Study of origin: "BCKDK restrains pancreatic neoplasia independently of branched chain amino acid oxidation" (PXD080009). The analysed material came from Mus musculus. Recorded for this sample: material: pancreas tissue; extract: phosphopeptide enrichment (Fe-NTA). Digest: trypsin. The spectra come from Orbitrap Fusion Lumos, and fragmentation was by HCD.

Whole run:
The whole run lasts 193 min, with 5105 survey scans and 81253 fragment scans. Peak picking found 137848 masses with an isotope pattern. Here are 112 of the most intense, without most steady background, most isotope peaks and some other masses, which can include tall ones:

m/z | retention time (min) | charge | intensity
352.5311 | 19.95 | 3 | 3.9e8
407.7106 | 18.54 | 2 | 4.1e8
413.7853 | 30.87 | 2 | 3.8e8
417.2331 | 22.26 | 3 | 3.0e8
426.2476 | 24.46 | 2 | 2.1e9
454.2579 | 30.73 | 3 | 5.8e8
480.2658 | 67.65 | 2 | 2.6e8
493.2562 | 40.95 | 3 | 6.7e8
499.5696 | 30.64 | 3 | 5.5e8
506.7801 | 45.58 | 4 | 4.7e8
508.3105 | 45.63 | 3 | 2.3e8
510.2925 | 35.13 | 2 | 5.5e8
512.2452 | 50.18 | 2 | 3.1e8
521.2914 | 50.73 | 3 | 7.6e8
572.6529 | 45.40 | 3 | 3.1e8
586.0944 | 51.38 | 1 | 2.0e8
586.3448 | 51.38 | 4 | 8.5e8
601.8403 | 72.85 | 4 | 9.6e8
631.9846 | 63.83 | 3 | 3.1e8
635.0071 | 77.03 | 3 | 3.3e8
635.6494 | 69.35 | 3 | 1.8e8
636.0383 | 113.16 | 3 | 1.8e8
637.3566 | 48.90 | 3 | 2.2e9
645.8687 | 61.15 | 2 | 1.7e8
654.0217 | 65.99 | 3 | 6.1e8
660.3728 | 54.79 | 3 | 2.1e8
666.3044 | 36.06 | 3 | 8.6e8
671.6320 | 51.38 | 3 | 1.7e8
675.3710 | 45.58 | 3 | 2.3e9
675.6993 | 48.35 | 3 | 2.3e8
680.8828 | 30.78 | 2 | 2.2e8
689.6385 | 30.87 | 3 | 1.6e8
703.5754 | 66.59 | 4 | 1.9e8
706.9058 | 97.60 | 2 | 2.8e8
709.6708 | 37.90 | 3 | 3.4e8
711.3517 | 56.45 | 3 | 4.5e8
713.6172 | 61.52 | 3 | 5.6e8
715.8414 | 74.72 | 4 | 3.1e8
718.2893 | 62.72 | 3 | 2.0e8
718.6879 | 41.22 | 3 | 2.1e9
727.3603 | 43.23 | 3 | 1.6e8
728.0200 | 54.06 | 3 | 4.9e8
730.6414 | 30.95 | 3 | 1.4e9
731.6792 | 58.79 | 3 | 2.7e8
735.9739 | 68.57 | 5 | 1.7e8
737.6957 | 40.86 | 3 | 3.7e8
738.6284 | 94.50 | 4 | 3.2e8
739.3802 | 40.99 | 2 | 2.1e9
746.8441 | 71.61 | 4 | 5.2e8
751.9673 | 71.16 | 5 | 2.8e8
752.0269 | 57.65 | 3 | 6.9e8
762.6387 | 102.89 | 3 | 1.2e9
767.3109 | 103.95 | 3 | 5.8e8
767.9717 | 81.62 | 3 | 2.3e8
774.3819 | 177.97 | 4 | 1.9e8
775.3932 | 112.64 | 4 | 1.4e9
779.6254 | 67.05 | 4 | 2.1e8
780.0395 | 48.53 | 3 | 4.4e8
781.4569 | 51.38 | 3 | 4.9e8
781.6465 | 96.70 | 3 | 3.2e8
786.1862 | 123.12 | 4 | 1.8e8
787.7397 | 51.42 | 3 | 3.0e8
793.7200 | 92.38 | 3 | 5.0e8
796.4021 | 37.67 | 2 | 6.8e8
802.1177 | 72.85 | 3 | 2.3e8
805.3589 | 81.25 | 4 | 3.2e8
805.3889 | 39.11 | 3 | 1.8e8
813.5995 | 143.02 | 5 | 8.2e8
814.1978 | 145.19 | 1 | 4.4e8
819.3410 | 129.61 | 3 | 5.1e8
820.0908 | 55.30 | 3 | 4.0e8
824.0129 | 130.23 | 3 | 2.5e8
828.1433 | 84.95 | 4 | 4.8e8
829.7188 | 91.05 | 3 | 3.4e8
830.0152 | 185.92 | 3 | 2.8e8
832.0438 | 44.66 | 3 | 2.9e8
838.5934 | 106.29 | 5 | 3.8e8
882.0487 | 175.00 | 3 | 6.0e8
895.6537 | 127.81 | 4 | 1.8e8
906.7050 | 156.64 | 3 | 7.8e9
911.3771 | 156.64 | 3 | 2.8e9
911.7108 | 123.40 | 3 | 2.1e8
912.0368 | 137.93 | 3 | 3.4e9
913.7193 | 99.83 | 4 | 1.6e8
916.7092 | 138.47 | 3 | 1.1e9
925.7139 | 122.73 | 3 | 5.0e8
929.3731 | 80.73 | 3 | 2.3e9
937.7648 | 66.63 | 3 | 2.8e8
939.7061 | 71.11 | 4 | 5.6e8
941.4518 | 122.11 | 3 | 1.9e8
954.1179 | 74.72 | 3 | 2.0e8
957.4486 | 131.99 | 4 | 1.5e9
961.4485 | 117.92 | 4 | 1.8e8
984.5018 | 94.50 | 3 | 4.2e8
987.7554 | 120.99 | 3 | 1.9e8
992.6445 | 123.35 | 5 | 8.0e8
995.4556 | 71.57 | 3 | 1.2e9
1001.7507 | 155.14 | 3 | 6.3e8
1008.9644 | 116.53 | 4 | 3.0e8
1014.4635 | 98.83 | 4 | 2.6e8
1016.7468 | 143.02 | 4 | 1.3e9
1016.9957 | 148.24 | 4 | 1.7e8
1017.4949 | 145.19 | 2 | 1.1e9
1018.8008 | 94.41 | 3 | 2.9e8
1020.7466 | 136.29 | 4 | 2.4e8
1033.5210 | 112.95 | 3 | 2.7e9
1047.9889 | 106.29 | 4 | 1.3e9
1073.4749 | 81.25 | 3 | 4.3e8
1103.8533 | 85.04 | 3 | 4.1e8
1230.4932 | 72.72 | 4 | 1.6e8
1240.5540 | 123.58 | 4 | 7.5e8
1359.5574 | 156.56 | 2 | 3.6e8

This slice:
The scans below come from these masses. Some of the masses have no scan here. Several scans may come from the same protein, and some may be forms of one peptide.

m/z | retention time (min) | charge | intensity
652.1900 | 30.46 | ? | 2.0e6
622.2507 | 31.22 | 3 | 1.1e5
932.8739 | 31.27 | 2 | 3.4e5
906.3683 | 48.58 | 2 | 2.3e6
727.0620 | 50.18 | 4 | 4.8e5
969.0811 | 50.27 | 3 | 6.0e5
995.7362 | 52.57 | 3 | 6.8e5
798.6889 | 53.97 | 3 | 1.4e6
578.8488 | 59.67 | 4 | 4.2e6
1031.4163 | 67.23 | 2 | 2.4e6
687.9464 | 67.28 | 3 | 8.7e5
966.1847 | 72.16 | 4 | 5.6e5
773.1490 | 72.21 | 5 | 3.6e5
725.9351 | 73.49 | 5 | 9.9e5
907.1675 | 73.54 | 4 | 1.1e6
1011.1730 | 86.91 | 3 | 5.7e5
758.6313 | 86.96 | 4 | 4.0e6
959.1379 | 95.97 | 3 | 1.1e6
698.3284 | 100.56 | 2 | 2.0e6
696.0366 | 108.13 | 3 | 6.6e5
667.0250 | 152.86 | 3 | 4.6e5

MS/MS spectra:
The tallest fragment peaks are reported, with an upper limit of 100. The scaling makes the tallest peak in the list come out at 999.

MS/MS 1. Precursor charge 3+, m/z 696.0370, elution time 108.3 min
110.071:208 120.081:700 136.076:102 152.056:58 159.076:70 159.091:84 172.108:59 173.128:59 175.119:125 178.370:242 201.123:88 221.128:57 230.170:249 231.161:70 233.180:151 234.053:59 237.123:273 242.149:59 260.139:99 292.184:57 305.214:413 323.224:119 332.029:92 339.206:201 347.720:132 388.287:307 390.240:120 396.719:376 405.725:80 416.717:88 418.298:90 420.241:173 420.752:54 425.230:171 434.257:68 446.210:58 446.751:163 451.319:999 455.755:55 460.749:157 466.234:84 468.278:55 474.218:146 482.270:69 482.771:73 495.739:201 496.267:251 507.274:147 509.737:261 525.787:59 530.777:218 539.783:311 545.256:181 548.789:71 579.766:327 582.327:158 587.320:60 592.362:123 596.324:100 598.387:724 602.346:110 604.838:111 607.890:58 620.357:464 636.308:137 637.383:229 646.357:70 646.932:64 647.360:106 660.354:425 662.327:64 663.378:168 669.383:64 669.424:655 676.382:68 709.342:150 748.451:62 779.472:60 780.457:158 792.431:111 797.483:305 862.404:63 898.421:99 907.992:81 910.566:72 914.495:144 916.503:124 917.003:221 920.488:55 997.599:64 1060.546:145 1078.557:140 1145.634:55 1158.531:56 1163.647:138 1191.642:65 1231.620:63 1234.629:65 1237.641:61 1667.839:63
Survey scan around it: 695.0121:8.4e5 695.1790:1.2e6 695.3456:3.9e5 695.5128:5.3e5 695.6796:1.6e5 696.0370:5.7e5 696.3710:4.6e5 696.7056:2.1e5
Peptide: (tmtpro)-RFS(ph)DGAASIQAFK(tmtpro) [confident]
Source protein: Serine/threonine-protein kinase SIK3 (Sik3, Q6P4S6)
Fragment matches:
m/z 451.319: y1
m/z 598.387: y2
m/z 669.424: y3
m/z 797.483: y4
m/z 910.566: y5
m/z 997.599: y6
m/z 231.161: b1++
m/z 474.218: b5++
m/z 509.737: b6++
m/z 545.256: b7++
m/z 709.342: b10++
m/z 779.472: y4-H2O
m/z 780.457: y4-NH3
m/z 647.360: y10-H2O++
m/z 339.206: b3-H3PO4++
m/z 792.431: b4-H3PO4
m/z 396.719: b4-H3PO4++
m/z 425.230: b5-H3PO4++
m/z 920.488: b6-H3PO4
m/z 460.749: b6-H3PO4++
m/z 496.267: b7-H3PO4++
m/z 1078.557: b8-H3PO4
m/z 1158.531: b8-H2O
m/z 539.783: b8-H3PO4++
m/z 579.766: b8-H2O++
m/z 1191.642: b9-H3PO4
m/z 596.324: b9-H3PO4++
m/z 636.308: b9-H2O++
m/z 660.354: b10-H3PO4++
m/z 663.378: p-H3PO4+++
m/z 159.076: int AS
m/z 173.128: int SI-CO
m/z 201.123: int SI
m/z 242.149: int IQ
m/z 120.081: imm(F)
m/z 305.214: tag ion

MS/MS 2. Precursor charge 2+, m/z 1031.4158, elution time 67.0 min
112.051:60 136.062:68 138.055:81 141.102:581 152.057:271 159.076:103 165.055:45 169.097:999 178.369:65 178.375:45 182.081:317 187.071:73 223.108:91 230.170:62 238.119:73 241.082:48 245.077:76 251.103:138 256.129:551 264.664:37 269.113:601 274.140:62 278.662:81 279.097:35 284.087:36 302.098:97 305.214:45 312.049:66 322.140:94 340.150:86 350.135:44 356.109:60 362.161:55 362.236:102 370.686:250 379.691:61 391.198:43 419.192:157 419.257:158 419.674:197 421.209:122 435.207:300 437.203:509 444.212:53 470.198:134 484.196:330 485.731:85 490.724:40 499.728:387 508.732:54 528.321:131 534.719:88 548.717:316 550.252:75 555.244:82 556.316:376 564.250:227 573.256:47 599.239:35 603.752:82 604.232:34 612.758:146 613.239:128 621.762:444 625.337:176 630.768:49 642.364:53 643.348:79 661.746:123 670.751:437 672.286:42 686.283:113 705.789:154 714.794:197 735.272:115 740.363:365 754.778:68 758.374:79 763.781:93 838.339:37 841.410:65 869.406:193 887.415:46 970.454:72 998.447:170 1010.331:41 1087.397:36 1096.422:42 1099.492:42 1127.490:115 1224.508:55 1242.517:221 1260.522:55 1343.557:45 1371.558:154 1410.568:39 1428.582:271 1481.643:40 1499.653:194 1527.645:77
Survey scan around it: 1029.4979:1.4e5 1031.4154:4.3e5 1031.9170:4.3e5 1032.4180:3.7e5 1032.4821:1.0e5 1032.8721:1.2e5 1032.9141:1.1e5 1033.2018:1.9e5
Peptide: (tmtpro)-GGHS(ph)DEEEDEGVPASY [confident]
Source protein: Golgi-specific brefeldin A-resistance guanine nucleotide exchange factor 1 (Gbf1, Q6DFZ1)
Fragment matches:
m/z 182.081: y1
m/z 269.113: y2
m/z 340.150: y3
m/z 437.203: y4
m/z 362.236: b1
m/z 419.257: b2
m/z 556.316: b3
m/z 838.339: b5
m/z 1096.422: b7
m/z 613.239: b8++
m/z 670.751: b9++
m/z 735.272: b10++
m/z 763.781: b11++
m/z 251.103: y2-H2O
m/z 322.140: y3-H2O
m/z 419.192: y4-H2O
m/z 625.337: b4-H3PO4
m/z 740.363: b5-H3PO4
m/z 869.406: b6-H3PO4
m/z 998.447: b7-H3PO4
m/z 1127.490: b8-H3PO4
m/z 564.250: b8-H3PO4++
m/z 604.232: b8-H2O++
m/z 1242.517: b9-H3PO4
m/z 621.762: b9-H3PO4++
m/z 661.746: b9-H2O++
m/z 1371.558: b10-H3PO4
m/z 686.283: b10-H3PO4++
m/z 1428.582: b11-H3PO4
m/z 714.794: b11-H3PO4++
m/z 754.778: b11-H2O++
m/z 1527.645: b12-H3PO4
m/z 528.321: a3
m/z 141.102: int PA-CO
m/z 159.076: int AS
m/z 169.097: int PA
m/z 187.071: int EG
m/z 238.119: int PAS-H2O
m/z 245.077: int DE
m/z 256.129: int PAS
m/z 284.087: int DEG-H2O
m/z 302.098: int DEG
m/z 305.214: tag ion

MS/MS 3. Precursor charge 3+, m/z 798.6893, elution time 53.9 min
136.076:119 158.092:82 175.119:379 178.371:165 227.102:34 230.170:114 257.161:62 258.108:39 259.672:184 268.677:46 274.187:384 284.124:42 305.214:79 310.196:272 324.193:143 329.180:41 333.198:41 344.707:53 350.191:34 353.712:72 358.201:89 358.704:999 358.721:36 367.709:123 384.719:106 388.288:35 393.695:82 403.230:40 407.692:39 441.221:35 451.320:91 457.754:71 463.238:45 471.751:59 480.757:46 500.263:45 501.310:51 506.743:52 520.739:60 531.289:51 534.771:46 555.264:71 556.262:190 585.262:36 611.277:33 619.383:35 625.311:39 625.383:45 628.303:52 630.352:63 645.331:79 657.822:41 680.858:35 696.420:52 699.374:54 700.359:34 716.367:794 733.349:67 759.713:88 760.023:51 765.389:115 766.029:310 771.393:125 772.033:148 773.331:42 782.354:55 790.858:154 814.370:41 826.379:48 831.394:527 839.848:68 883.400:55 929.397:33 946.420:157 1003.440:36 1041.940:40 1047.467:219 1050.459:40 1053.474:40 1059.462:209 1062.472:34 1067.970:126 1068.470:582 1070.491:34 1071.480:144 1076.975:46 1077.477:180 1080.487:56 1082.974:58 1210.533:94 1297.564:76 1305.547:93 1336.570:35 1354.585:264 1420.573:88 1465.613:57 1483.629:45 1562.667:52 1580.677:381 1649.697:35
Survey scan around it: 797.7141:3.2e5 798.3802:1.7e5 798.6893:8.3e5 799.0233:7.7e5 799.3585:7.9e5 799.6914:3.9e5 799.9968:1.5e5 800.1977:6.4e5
Peptide: (tmtpro)-GRES(ph)PEGSYTDDANQEVR [confident]
Source protein: Formin-binding protein 1-like (Fnbp1l, Q8K012)
Fragment matches:
m/z 175.119: y1
m/z 274.187: y2
m/z 403.230: y3
m/z 531.289: y4
m/z 645.331: y5
m/z 716.367: y6
m/z 831.394: y7
m/z 946.420: y8
m/z 1047.467: y9
m/z 1210.533: y10
m/z 1297.564: y11
m/z 1354.585: y12
m/z 1483.629: y13
m/z 1580.677: y14
m/z 259.672: b2++
m/z 324.193: b3++
m/z 814.370: b4
m/z 407.692: b4++
m/z 520.739: b6++
m/z 839.848: b12++
m/z 158.092: y1-NH3
m/z 257.161: y2-NH3
m/z 628.303: y5-NH3
m/z 929.397: y8-NH3
m/z 1336.570: y12-H2O
m/z 1465.613: y13-H2O
m/z 1562.667: y14-H2O
m/z 1649.697: y15-H3PO4
m/z 501.310: b2-NH3
m/z 630.352: b3-NH3
m/z 358.704: b4-H3PO4++
m/z 471.751: b6-H3PO4++
m/z 500.263: b7-H3PO4++
m/z 625.311: b9-H3PO4++
m/z 733.349: b11-H3PO4++
m/z 773.331: b11-H2O++
m/z 826.379: b13-H3PO4++
m/z 883.400: b14-H3PO4++
m/z 619.383: a3
m/z 766.029: p-H3PO4+++
m/z 227.102: int PE
m/z 258.108: int QE
m/z 284.124: int PEG
m/z 136.076: imm(Y)
m/z 305.214: tag ion

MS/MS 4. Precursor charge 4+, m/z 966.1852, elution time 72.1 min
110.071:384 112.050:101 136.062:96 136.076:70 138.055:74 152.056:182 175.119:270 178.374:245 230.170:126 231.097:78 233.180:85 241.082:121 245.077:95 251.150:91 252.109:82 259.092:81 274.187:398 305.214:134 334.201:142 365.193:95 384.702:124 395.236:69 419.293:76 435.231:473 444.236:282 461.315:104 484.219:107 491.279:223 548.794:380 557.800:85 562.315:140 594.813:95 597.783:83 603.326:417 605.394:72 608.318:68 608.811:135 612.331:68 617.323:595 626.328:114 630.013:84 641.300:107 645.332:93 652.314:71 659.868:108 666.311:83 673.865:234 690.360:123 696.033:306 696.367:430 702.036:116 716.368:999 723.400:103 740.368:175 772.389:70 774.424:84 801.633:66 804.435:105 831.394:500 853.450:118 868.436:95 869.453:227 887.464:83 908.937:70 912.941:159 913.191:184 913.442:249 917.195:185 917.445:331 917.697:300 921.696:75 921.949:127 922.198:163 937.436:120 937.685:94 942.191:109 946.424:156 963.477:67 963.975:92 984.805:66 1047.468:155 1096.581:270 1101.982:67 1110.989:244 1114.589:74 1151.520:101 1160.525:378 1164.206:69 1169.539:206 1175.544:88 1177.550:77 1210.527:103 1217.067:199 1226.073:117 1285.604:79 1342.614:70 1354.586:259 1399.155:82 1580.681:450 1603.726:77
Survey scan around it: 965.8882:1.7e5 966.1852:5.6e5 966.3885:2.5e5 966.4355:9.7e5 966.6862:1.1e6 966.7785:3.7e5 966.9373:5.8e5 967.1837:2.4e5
Compared with scan 3, the neutral mass is about 1467.67 Da heavier. The peaks in common include scan 3's y5, y6, y7, y8, y9, y10, y12 and y14.
Peptide: (tmtpro)-RHS(ph)SDINHLVTQGRES(ph)PEGSYTDDANQEVR [probable] or (tmtpro)-RHSS(ph)DINHLVTQGRES(ph)PEGSYTDDANQEVR [unlikely] or (tmtpro)-RHS(ph)SDINHLVT(ph)QGRESPEGSYTDDANQEVR [unlikely]
Same sequence; the site is what is uncertain.
Source protein: Formin-binding protein 1-like (Fnbp1l, Q8K012)
Fragment matches for the first candidate:
m/z 175.119: y1
m/z 274.187: y2
m/z 645.332: y5
m/z 716.368: y6
m/z 831.394: y7
m/z 946.424: y8
m/z 1047.468: y9
m/z 1210.527: y10
m/z 1354.586: y12
m/z 1580.681: y14
m/z 461.315: b1
m/z 484.219: b5++
m/z 597.783: b7++
m/z 666.311: b8++
m/z 772.389: b10++
m/z 1110.989: y20-H3PO4++
m/z 1160.525: y21-H3PO4++
m/z 1217.067: y22-H3PO4++
m/z 1285.604: y23-H3PO4++
m/z 1342.614: y24-H3PO4++
m/z 1399.155: y25-H3PO4++
m/z 334.201: b3-H3PO4++
m/z 869.453: b5-H3PO4
m/z 435.231: b5-H3PO4++
m/z 1096.581: b7-H3PO4
m/z 548.794: b7-H3PO4++
m/z 617.323: b8-H3PO4++
m/z 673.865: b9-H3PO4++
m/z 723.400: b10-H3PO4++
m/z 251.150: int HL
m/z 252.109: int NH
m/z 365.193: int INH
m/z 110.071: imm(H)
m/z 136.076: imm(Y)
m/z 305.214: tag ion

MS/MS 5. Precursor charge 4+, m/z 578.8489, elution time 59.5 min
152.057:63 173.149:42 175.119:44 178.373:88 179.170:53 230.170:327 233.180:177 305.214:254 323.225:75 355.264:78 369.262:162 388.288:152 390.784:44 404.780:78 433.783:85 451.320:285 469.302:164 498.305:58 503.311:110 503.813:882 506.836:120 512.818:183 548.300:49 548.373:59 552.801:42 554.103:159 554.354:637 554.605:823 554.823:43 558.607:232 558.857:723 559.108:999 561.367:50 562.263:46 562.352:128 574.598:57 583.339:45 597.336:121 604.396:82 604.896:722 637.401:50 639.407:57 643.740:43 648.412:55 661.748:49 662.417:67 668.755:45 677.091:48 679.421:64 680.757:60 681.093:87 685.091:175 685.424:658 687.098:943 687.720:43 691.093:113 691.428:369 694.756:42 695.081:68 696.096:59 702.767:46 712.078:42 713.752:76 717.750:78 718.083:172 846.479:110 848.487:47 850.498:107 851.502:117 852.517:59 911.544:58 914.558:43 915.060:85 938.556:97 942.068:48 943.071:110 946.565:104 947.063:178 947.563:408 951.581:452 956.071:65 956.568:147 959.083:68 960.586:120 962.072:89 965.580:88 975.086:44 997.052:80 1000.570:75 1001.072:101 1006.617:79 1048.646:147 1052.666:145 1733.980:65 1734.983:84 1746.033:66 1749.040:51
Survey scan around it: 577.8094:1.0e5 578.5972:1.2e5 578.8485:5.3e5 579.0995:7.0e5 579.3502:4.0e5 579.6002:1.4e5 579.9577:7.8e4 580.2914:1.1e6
Peptide: (tmtpro)-K(tmtpro)AES(ph)PVK(tmtpro)EK(tmtpro) [likely]
Source protein: Neurofilament medium polypeptide (Nefm, P08553), if the peptide is right
Fragment matches:
m/z 451.320: y1
m/z 506.836: y3++
m/z 604.896: y5++
m/z 369.262: b1++
m/z 404.780: b2++
m/z 469.302: b3++
m/z 552.801: b4++
m/z 562.352: y2-H2O
m/z 639.407: y6-H3PO4++
m/z 1006.617: b4-H3PO4
m/z 503.813: b4-H3PO4++
m/z 554.354: p-H3PO4++++
m/z 574.598: p-NH3++++
m/z 305.214: tag ion
m/z 554.605: p-H3PO4++++ M+1

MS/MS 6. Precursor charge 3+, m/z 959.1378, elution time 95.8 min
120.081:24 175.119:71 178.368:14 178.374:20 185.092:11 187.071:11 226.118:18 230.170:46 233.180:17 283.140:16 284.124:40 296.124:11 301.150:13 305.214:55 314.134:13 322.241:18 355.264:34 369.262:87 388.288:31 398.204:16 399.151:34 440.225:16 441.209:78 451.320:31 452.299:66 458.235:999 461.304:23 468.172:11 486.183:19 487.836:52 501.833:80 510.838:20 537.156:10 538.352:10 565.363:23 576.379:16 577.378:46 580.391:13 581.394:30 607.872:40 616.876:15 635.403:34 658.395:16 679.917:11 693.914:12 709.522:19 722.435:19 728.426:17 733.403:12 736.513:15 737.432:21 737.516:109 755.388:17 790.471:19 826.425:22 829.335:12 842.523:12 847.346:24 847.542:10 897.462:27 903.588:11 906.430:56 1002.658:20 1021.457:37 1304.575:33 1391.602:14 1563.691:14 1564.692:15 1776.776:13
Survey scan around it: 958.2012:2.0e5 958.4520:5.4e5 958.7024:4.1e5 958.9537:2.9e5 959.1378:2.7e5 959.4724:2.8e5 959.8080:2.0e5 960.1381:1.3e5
Peptide: (tmtpro)-K(tmtpro)PS(ph)VPDTASPADDSFVDPGER [confident]
Source protein: SH2/SH3 adapter protein Nck1 (Nck1, Q99M51)
Fragment matches:
m/z 175.119: y1
m/z 458.235: y4
m/z 906.430: y8
m/z 1021.457: y9
m/z 1304.575: y12
m/z 1391.602: y13
m/z 1563.691: y15
m/z 737.516: b1
m/z 369.262: b1++
m/z 440.225: y4-H2O
m/z 441.209: y4-NH3
m/z 903.588: b3-H3PO4
m/z 452.299: b3-H3PO4++
m/z 1002.658: b4-H3PO4
m/z 501.833: b4-H3PO4++
m/z 607.872: b6-H3PO4++
m/z 658.395: b7-H3PO4++
m/z 693.914: b8-H3PO4++
m/z 737.432: b9-H3PO4++
m/z 826.425: b10-NH3++
m/z 709.522: a1
m/z 185.092: int SP
m/z 187.071: int AD
m/z 284.124: int PAD
m/z 296.124: int PDT-H2O
m/z 314.134: int PDT
m/z 399.151: int PADD
m/z 486.183: int PADDS
m/z 120.081: imm(F)
m/z 305.214: tag ion
m/z 1564.692: y15 M+1

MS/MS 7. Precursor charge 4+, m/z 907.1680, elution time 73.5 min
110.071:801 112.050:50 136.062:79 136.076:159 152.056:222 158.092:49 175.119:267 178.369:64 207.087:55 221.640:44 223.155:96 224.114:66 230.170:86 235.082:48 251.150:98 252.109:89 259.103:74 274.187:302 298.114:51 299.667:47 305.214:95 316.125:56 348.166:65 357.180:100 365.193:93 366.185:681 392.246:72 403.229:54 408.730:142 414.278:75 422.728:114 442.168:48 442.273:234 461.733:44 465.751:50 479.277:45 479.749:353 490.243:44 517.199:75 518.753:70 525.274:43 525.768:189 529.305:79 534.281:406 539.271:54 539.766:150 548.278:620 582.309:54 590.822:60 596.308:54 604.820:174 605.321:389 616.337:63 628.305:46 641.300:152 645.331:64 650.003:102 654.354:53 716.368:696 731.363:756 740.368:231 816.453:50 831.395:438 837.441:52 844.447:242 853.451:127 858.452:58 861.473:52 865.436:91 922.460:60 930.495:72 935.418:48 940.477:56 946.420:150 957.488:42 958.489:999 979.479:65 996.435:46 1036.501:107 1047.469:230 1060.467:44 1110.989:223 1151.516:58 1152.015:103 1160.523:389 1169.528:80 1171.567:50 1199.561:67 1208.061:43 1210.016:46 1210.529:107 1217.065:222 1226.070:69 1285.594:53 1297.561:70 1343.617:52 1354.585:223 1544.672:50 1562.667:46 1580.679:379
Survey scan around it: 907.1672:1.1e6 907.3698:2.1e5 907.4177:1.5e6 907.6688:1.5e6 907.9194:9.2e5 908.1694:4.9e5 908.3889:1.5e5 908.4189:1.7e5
Against scan 4, this peptide measures about 236.07 Da lighter. Shared peaks include scan 4's y5, y6, y7, y8, y9, y10, y12 and y14. Moved by the same mass, divided by the ion's charge: that scan's b5++ to 366.185 (b4++ here), b7++ to 479.749 (b6++ here), b8++ to 548.278 (b7++ here), b10++ to 654.354 (b9++ here).
Peptide: (tmtpro)-HSSDINHLVTQGRES(ph)PEGSYTDDANQEVR [confident]
Source protein: Formin-binding protein 1-like (Fnbp1l, Q8K012)
Fragment matches:
m/z 175.119: y1
m/z 274.187: y2
m/z 403.229: y3
m/z 645.331: y5
m/z 716.368: y6
m/z 831.395: y7
m/z 946.420: y8
m/z 1047.469: y9
m/z 1210.529: y10
m/z 1297.561: y11
m/z 1354.585: y12
m/z 1580.679: y14
m/z 442.273: b1
m/z 221.640: b1++
m/z 529.305: b2
m/z 616.337: b3
m/z 731.363: b4
m/z 366.185: b4++
m/z 844.447: b5
m/z 422.728: b5++
m/z 958.489: b6
m/z 479.749: b6++
m/z 548.278: b7++
m/z 604.820: b8++
m/z 654.354: b9++
m/z 158.092: y1-NH3
m/z 628.305: y5-NH3
m/z 1562.667: y14-H2O
m/z 996.435: y18-H3PO4++
m/z 1060.467: y19-H3PO4++
m/z 1110.989: y20-H3PO4++
m/z 1160.523: y21-H3PO4++
m/z 1217.065: y22-H3PO4++
m/z 1285.594: y23-H3PO4++
m/z 299.667: b3-H2O++
m/z 357.180: b4-H2O++
m/z 940.477: b6-H2O
m/z 539.271: b7-H2O++
m/z 539.766: b7-NH3++
m/z 596.308: b8-NH3++
m/z 1199.561: b19-H2O++
m/z 414.278: a1
m/z 816.453: a5
m/z 930.495: a6
m/z 223.155: int HL-CO
m/z 224.114: int NH-CO
m/z 251.150: int HL
m/z 252.109: int NH
m/z 365.193: int INH
m/z 110.071: imm(H)
m/z 136.076: imm(Y)
m/z 305.214: tag ion

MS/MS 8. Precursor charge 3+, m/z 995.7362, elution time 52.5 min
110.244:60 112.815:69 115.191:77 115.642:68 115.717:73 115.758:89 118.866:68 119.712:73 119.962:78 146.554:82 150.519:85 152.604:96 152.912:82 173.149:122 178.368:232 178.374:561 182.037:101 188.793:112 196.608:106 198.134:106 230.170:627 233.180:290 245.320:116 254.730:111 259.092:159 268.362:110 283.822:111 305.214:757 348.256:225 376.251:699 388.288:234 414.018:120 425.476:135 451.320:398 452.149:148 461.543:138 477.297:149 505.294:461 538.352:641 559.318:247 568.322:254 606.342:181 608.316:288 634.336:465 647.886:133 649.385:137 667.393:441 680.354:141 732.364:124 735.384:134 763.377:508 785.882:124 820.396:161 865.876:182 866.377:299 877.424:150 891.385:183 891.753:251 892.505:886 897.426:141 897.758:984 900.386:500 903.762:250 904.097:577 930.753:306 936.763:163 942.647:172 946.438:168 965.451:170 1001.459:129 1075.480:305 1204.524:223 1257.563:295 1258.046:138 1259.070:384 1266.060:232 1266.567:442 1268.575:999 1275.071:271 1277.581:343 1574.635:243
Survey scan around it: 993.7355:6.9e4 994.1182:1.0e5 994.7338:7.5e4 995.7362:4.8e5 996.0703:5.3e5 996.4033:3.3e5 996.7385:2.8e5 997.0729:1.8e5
Peptide: (tmtpro)-AEEEGGS(ph)EEEGS(ph)DRS(ph)PQESK(tmtpro) [confident]
Source protein: Neurofilament medium polypeptide (Nefm, P08553)
Fragment matches:
m/z 451.320: y1
m/z 538.352: y2
m/z 667.393: y3
m/z 892.505: y5
m/z 376.251: b1
m/z 505.294: b2
m/z 634.336: b3
m/z 763.377: b4
m/z 820.396: b5
m/z 877.424: b6
m/z 649.385: y3-H2O
m/z 559.318: y7-H3PO4++
m/z 946.438: b7-H3PO4
m/z 1075.480: b8-H3PO4
m/z 1204.524: b9-H3PO4
m/z 348.256: a1
m/z 477.297: a2
m/z 606.342: a3
m/z 735.384: a4
m/z 305.214: tag ion

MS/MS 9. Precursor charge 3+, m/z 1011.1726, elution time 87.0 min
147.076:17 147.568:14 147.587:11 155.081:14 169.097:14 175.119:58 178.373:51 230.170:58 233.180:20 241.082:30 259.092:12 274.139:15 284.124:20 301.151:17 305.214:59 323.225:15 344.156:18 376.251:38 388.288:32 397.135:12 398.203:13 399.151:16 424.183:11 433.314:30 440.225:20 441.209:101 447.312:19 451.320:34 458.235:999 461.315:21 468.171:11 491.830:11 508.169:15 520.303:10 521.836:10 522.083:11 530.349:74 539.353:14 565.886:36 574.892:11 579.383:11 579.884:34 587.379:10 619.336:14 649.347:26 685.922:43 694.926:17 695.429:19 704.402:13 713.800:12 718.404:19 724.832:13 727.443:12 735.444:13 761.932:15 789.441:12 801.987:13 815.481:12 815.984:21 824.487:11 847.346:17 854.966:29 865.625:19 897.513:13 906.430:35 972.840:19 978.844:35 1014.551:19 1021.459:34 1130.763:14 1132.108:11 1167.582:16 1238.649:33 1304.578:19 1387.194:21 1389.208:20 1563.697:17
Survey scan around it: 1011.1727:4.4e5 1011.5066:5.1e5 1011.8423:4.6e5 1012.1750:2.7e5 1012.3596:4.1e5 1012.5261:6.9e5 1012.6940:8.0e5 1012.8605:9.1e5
Against scan 6, the neutral mass is about 156.10 Da heavier. The peaks in common include scan 6's y1, y4, y8, y9, y12 and y15. Shifted by that mass, divided by the ion's charge: scan 6's b1++ to 447.312 (b2++ here).
Peptide: (tmtpro)-RK(tmtpro)PS(ph)VPDTASPADDSFVDPGER [probable]
Source protein: SH2/SH3 adapter protein Nck1 (Nck1, Q99M51)
Fragment matches:
m/z 175.119: y1
m/z 458.235: y4
m/z 906.430: y8
m/z 1021.459: y9
m/z 1304.578: y12
m/z 1563.697: y15
m/z 461.315: b1
m/z 447.312: b2++
m/z 344.156: y3-NH3
m/z 440.225: y4-H2O
m/z 441.209: y4-NH3
m/z 530.349: b4-H3PO4++
m/z 579.884: b5-H3PO4++
m/z 685.922: b7-H3PO4++
m/z 815.481: b10-H3PO4++
m/z 1014.551: b14-H3PO4++
m/z 1238.649: b18-H3PO4++
m/z 865.625: a2
m/z 155.081: int PG
m/z 169.097: int PA
m/z 284.124: int PAD
m/z 399.151: int PADD
m/z 305.214: tag ion
m/z 815.984: b10-H3PO4++ M+1

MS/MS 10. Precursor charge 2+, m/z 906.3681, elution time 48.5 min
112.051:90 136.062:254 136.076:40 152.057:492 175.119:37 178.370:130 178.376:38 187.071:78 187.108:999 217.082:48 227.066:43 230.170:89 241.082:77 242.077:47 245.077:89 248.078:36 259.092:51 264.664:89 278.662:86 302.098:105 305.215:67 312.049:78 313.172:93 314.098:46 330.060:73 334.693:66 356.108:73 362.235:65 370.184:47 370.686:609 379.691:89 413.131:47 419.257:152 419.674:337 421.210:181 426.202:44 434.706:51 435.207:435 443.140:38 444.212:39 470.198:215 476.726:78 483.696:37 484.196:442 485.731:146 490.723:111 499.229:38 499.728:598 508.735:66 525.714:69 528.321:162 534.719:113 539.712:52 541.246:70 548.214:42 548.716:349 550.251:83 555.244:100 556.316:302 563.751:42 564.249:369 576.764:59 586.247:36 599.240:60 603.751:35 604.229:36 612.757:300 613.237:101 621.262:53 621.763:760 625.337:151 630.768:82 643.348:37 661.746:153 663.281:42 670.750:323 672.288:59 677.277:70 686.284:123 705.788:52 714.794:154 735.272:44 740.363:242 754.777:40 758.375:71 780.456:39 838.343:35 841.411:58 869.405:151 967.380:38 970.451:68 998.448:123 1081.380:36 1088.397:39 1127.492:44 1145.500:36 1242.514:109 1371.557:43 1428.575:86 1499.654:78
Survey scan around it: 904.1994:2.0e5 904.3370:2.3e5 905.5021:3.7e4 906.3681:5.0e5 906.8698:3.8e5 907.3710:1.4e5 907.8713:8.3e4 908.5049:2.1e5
Against scan 2, this peptide measures about 250.10 Da lighter. Shared peaks include that scan's b1, b2, b3, b5, b8++, b9++ and b10++. Shifted by that mass: scan 2's y4 to 187.108 (y2 here).
Peptide: (tmtpro)-GGHS(ph)DEEEDEGVPA [confident]
Source protein: Golgi-specific brefeldin A-resistance guanine nucleotide exchange factor 1 (Gbf1, Q6DFZ1)
Fragment matches:
m/z 187.108: y2
m/z 362.235: b1
m/z 419.257: b2
m/z 556.316: b3
m/z 838.343: b5
m/z 967.380: b6
m/z 548.716: b7++
m/z 613.237: b8++
m/z 670.750: b9++
m/z 735.272: b10++
m/z 625.337: b4-H3PO4
m/z 740.363: b5-H3PO4
m/z 869.405: b6-H3PO4
m/z 998.448: b7-H3PO4
m/z 499.728: b7-H3PO4++
m/z 539.712: b7-H2O++
m/z 1127.492: b8-H3PO4
m/z 564.249: b8-H3PO4++
m/z 604.229: b8-H2O++
m/z 1242.514: b9-H3PO4
m/z 621.763: b9-H3PO4++
m/z 661.746: b9-H2O++
m/z 1371.557: b10-H3PO4
m/z 686.284: b10-H3PO4++
m/z 1428.575: b11-H3PO4
m/z 714.794: b11-H3PO4++
m/z 754.777: b11-H2O++
m/z 528.321: a3
m/z 187.071: int EG
m/z 217.082: int DE-CO
m/z 227.066: int DE-H2O
m/z 241.082: int EE-H2O
m/z 245.077: int DE
m/z 259.092: int EE
m/z 302.098: int DEG
m/z 305.215: tag ion

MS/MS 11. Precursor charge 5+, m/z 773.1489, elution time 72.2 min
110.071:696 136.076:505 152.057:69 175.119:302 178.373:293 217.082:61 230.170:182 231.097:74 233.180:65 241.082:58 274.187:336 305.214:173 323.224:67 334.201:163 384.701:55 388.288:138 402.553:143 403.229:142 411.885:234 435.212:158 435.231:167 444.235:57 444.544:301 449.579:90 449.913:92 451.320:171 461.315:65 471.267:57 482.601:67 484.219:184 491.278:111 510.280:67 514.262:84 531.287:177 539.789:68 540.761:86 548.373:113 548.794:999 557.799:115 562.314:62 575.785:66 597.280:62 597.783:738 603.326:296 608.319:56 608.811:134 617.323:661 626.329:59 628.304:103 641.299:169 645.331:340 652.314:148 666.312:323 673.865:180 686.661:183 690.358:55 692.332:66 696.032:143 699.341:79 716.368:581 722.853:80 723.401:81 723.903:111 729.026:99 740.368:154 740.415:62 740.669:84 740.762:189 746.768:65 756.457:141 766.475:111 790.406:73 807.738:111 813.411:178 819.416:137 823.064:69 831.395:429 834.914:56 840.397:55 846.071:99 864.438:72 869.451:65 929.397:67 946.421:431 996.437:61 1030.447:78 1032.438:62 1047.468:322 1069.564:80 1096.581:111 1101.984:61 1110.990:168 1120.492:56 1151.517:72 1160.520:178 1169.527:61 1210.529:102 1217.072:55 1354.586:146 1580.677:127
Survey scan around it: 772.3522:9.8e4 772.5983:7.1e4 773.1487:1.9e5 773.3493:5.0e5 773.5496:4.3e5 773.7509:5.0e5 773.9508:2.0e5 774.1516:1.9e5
Same neutral mass as scan 4, at another charge and at about the same time. Shared peaks include that scan's y5, y6, y7, y8, y9, y10, y12 and y14.
Peptide: (tmtpro)-RHS(ph)SDINHLVTQGRES(ph)PEGSYTDDANQEVR [probable] or (tmtpro)-RHSS(ph)DINHLVTQGRES(ph)PEGSYTDDANQEVR [unlikely]
Same sequence; the site is what is uncertain.
Source protein: Formin-binding protein 1-like (Fnbp1l, Q8K012)
Fragment matches for the first candidate:
m/z 175.119: y1
m/z 274.187: y2
m/z 403.229: y3
m/z 531.287: y4
m/z 645.331: y5
m/z 716.368: y6
m/z 831.395: y7
m/z 946.421: y8
m/z 1047.468: y9
m/z 1210.529: y10
m/z 1354.586: y12
m/z 1580.677: y14
m/z 461.315: b1
m/z 484.219: b5++
m/z 540.761: b6++
m/z 597.783: b7++
m/z 666.312: b8++
m/z 444.544: b8+++
m/z 722.853: b9++
m/z 514.262: y4-NH3
m/z 628.304: y5-NH3
m/z 699.341: y6-NH3
m/z 929.397: y8-NH3
m/z 1030.447: y9-NH3
m/z 996.437: y18-H3PO4++
m/z 1110.990: y20-H3PO4++
m/z 1160.520: y21-H3PO4++
m/z 1217.072: y22-H3PO4++
m/z 334.201: b3-H3PO4++
m/z 869.451: b5-H3PO4
m/z 435.231: b5-H3PO4++
m/z 1096.581: b7-H3PO4
m/z 548.794: b7-H3PO4++
m/z 617.323: b8-H3PO4++
m/z 673.865: b9-H3PO4++
m/z 723.401: b10-H3PO4++
m/z 217.082: int TD
m/z 110.071: imm(H)
m/z 136.076: imm(Y)
m/z 305.214: tag ion
m/z 723.903: b10-H3PO4++ M+1

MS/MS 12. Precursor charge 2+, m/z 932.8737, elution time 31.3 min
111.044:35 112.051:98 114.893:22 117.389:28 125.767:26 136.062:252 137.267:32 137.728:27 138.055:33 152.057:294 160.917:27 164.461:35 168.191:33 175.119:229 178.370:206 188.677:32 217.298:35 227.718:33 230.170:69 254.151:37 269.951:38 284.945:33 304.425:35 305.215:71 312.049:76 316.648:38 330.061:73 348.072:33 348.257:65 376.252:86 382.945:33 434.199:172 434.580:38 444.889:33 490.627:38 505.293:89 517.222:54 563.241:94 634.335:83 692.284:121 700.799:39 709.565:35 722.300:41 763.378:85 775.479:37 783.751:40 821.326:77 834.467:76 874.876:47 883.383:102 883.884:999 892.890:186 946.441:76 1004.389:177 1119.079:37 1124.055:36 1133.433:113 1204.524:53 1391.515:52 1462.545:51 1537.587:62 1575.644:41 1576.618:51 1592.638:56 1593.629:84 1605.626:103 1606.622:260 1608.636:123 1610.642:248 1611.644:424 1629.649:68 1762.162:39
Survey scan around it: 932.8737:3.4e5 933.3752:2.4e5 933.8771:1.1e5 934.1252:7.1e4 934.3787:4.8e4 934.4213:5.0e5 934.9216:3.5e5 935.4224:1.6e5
Compared with scan 8, this peptide measures about 1120.45 Da lighter. Recurring here: scan 8's b1, b2, b3 and b4.
Peptide: (tmtpro)-AEEEGGS(ph)EEEGSDR [confident]
Source protein: Neurofilament medium polypeptide (Nefm, P08553)
Fragment matches:
m/z 175.119: y1
m/z 434.199: y4
m/z 563.241: y5
m/z 692.284: y6
m/z 821.326: y7
m/z 376.252: b1
m/z 505.293: b2
m/z 634.335: b3
m/z 763.378: b4
m/z 1004.389: y10-H3PO4
m/z 1133.433: y11-H3PO4
m/z 1391.515: y13-H3PO4
m/z 946.441: b7-H3PO4
m/z 1204.524: b9-H3PO4
m/z 1592.638: b13-H3PO4
m/z 348.257: a1
m/z 883.884: p-H3PO4++
m/z 305.215: tag ion
m/z 1593.629: b13-H3PO4 M+1

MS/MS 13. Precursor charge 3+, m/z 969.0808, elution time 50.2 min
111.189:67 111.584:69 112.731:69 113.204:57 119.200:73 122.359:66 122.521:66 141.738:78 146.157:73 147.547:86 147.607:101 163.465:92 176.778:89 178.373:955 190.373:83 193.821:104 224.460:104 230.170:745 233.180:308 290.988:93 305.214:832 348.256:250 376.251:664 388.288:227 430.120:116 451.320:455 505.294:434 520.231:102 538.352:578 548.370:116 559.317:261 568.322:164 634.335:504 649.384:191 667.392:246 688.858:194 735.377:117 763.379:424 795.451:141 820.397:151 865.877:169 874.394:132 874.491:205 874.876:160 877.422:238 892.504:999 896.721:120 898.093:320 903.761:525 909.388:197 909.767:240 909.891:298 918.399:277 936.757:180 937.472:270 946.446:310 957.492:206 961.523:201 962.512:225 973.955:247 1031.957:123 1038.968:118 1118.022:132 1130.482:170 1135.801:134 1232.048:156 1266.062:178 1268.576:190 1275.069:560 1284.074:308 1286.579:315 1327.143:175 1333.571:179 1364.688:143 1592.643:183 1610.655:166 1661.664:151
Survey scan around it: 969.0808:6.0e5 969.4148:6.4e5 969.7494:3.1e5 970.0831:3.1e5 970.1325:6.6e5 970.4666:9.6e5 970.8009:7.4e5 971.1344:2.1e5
Compared with scan 8, the neutral mass is about 79.97 Da lighter. Shared peaks include that scan's b3, b4, b5, b6, y1, y2, y3 and y5.
Peptide: (tmtpro)-AEEEGGS(ph)EEEGSDRS(ph)PQESK(tmtpro) [confident]
Source protein: Neurofilament medium polypeptide (Nefm, P08553)
Fragment matches:
m/z 451.320: y1
m/z 538.352: y2
m/z 667.392: y3
m/z 795.451: y4
m/z 892.504: y5
m/z 376.251: b1
m/z 505.294: b2
m/z 634.335: b3
m/z 763.379: b4
m/z 820.397: b5
m/z 877.422: b6
m/z 649.384: y3-H2O
m/z 874.491: y5-H2O
m/z 961.523: y6-H3PO4
m/z 559.317: y7-H3PO4++
m/z 688.858: y10-H3PO4++
m/z 946.446: b7-H3PO4
m/z 1333.571: b10-H3PO4
m/z 1592.643: b13-H3PO4
m/z 874.876: b14-H3PO4++
m/z 348.256: a1
m/z 305.214: tag ion

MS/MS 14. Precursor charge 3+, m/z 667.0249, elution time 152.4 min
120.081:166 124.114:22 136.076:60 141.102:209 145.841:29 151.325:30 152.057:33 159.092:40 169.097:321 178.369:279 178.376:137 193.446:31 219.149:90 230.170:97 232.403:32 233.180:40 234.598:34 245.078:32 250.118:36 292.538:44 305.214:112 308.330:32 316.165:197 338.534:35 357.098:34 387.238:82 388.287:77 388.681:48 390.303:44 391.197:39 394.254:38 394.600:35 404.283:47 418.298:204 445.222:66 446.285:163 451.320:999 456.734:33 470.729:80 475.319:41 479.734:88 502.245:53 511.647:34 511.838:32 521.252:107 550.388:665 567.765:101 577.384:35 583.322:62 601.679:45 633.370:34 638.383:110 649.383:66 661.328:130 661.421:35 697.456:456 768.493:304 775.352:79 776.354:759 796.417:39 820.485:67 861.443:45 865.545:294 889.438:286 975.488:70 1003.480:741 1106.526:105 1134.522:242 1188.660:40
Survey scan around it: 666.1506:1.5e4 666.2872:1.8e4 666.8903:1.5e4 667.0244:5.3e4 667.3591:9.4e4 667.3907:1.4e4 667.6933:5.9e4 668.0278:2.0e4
Peptide: (tmtpro)-LY(ph)DLNMPAFVK(tmtpro) [confident]
Source protein: SH2/SH3 adapter protein Nck1 (Nck1, Q99M51)
Fragment matches:
m/z 451.320: y1
m/z 550.388: y2
m/z 697.456: y3
m/z 768.493: y4
m/z 865.545: y5
m/z 418.298: b1
m/z 661.328: b2
m/z 776.354: b3
m/z 889.438: b4
m/z 1003.480: b5
m/z 1134.522: b6
m/z 390.303: a1
m/z 861.443: a4
m/z 975.488: a5
m/z 1106.526: a6
m/z 141.102: int PA-CO
m/z 169.097: int PA
m/z 316.165: int PAF
m/z 120.081: imm(F)
m/z 136.076: imm(Y)
m/z 305.214: tag ion

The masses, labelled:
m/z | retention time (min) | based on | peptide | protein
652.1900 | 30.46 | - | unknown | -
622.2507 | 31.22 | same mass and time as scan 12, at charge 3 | (tmtpro)-AEEEGGS(ph)EEEGSDR | Nefm
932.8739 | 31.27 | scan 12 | (tmtpro)-AEEEGGS(ph)EEEGSDR | Nefm
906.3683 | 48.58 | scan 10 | (tmtpro)-GGHS(ph)DEEEDEGVPA | Gbf1
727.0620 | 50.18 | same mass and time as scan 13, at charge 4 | (tmtpro)-AEEEGGS(ph)EEEGSDRS(ph)PQESK(tmtpro) | Nefm
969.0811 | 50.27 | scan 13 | (tmtpro)-AEEEGGS(ph)EEEGSDRS(ph)PQESK(tmtpro) | Nefm
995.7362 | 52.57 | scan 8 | (tmtpro)-AEEEGGS(ph)EEEGS(ph)DRS(ph)PQESK(tmtpro) | Nefm
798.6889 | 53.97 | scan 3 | (tmtpro)-GRES(ph)PEGSYTDDANQEVR | Fnbp1l
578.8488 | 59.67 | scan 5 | (tmtpro)-K(tmtpro)AES(ph)PVK(tmtpro)EK(tmtpro) (uncertain) | Nefm, if the peptide is right
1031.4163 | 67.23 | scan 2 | (tmtpro)-GGHS(ph)DEEEDEGVPASY | Gbf1
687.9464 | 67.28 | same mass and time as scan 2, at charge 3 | (tmtpro)-GGHS(ph)DEEEDEGVPASY | Gbf1
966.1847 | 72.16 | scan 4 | (tmtpro)-RHS(ph)SDINHLVTQGRES(ph)PEGSYTDDANQEVR (site uncertain) | Fnbp1l
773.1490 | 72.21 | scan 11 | (tmtpro)-RHS(ph)SDINHLVTQGRES(ph)PEGSYTDDANQEVR (site uncertain) | Fnbp1l
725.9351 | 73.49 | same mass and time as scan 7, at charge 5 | (tmtpro)-HSSDINHLVTQGRES(ph)PEGSYTDDANQEVR | Fnbp1l
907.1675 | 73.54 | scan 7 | (tmtpro)-HSSDINHLVTQGRES(ph)PEGSYTDDANQEVR | Fnbp1l
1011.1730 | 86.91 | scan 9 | (tmtpro)-RK(tmtpro)PS(ph)VPDTASPADDSFVDPGER | Nck1
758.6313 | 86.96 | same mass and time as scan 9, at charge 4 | (tmtpro)-RK(tmtpro)PS(ph)VPDTASPADDSFVDPGER | Nck1
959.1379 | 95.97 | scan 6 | (tmtpro)-K(tmtpro)PS(ph)VPDTASPADDSFVDPGER | Nck1
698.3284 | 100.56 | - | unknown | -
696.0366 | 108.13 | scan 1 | (tmtpro)-RFS(ph)DGAASIQAFK(tmtpro) | Sik3
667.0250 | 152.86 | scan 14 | (tmtpro)-LY(ph)DLNMPAFVK(tmtpro) | Nck1

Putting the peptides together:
- Scans 2 and 10: 2 peptides of Golgi-specific brefeldin A-resistance guanine nucleotide exchange factor 1 (Gbf1, Q6DFZ1). These scans cover residues 1474-1489 of its 1861 residues.
- Scans 3, 4, 7 and 11: 3 peptides of Formin-binding protein 1-like (Fnbp1l, Q8K012). These scans cover residues 486-515 of its 605 residues.
- Scans 6, 9 and 14: 3 peptides of SH2/SH3 adapter protein Nck1 (Nck1, Q99M51). These scans cover residues 82-114 of its 377 residues.
- Scans 8, 12 and 13: 2 peptides of Neurofilament medium polypeptide (Nefm, P08553). These scans cover residues 709-728 of its 848 residues. Scan 5 may belong here too.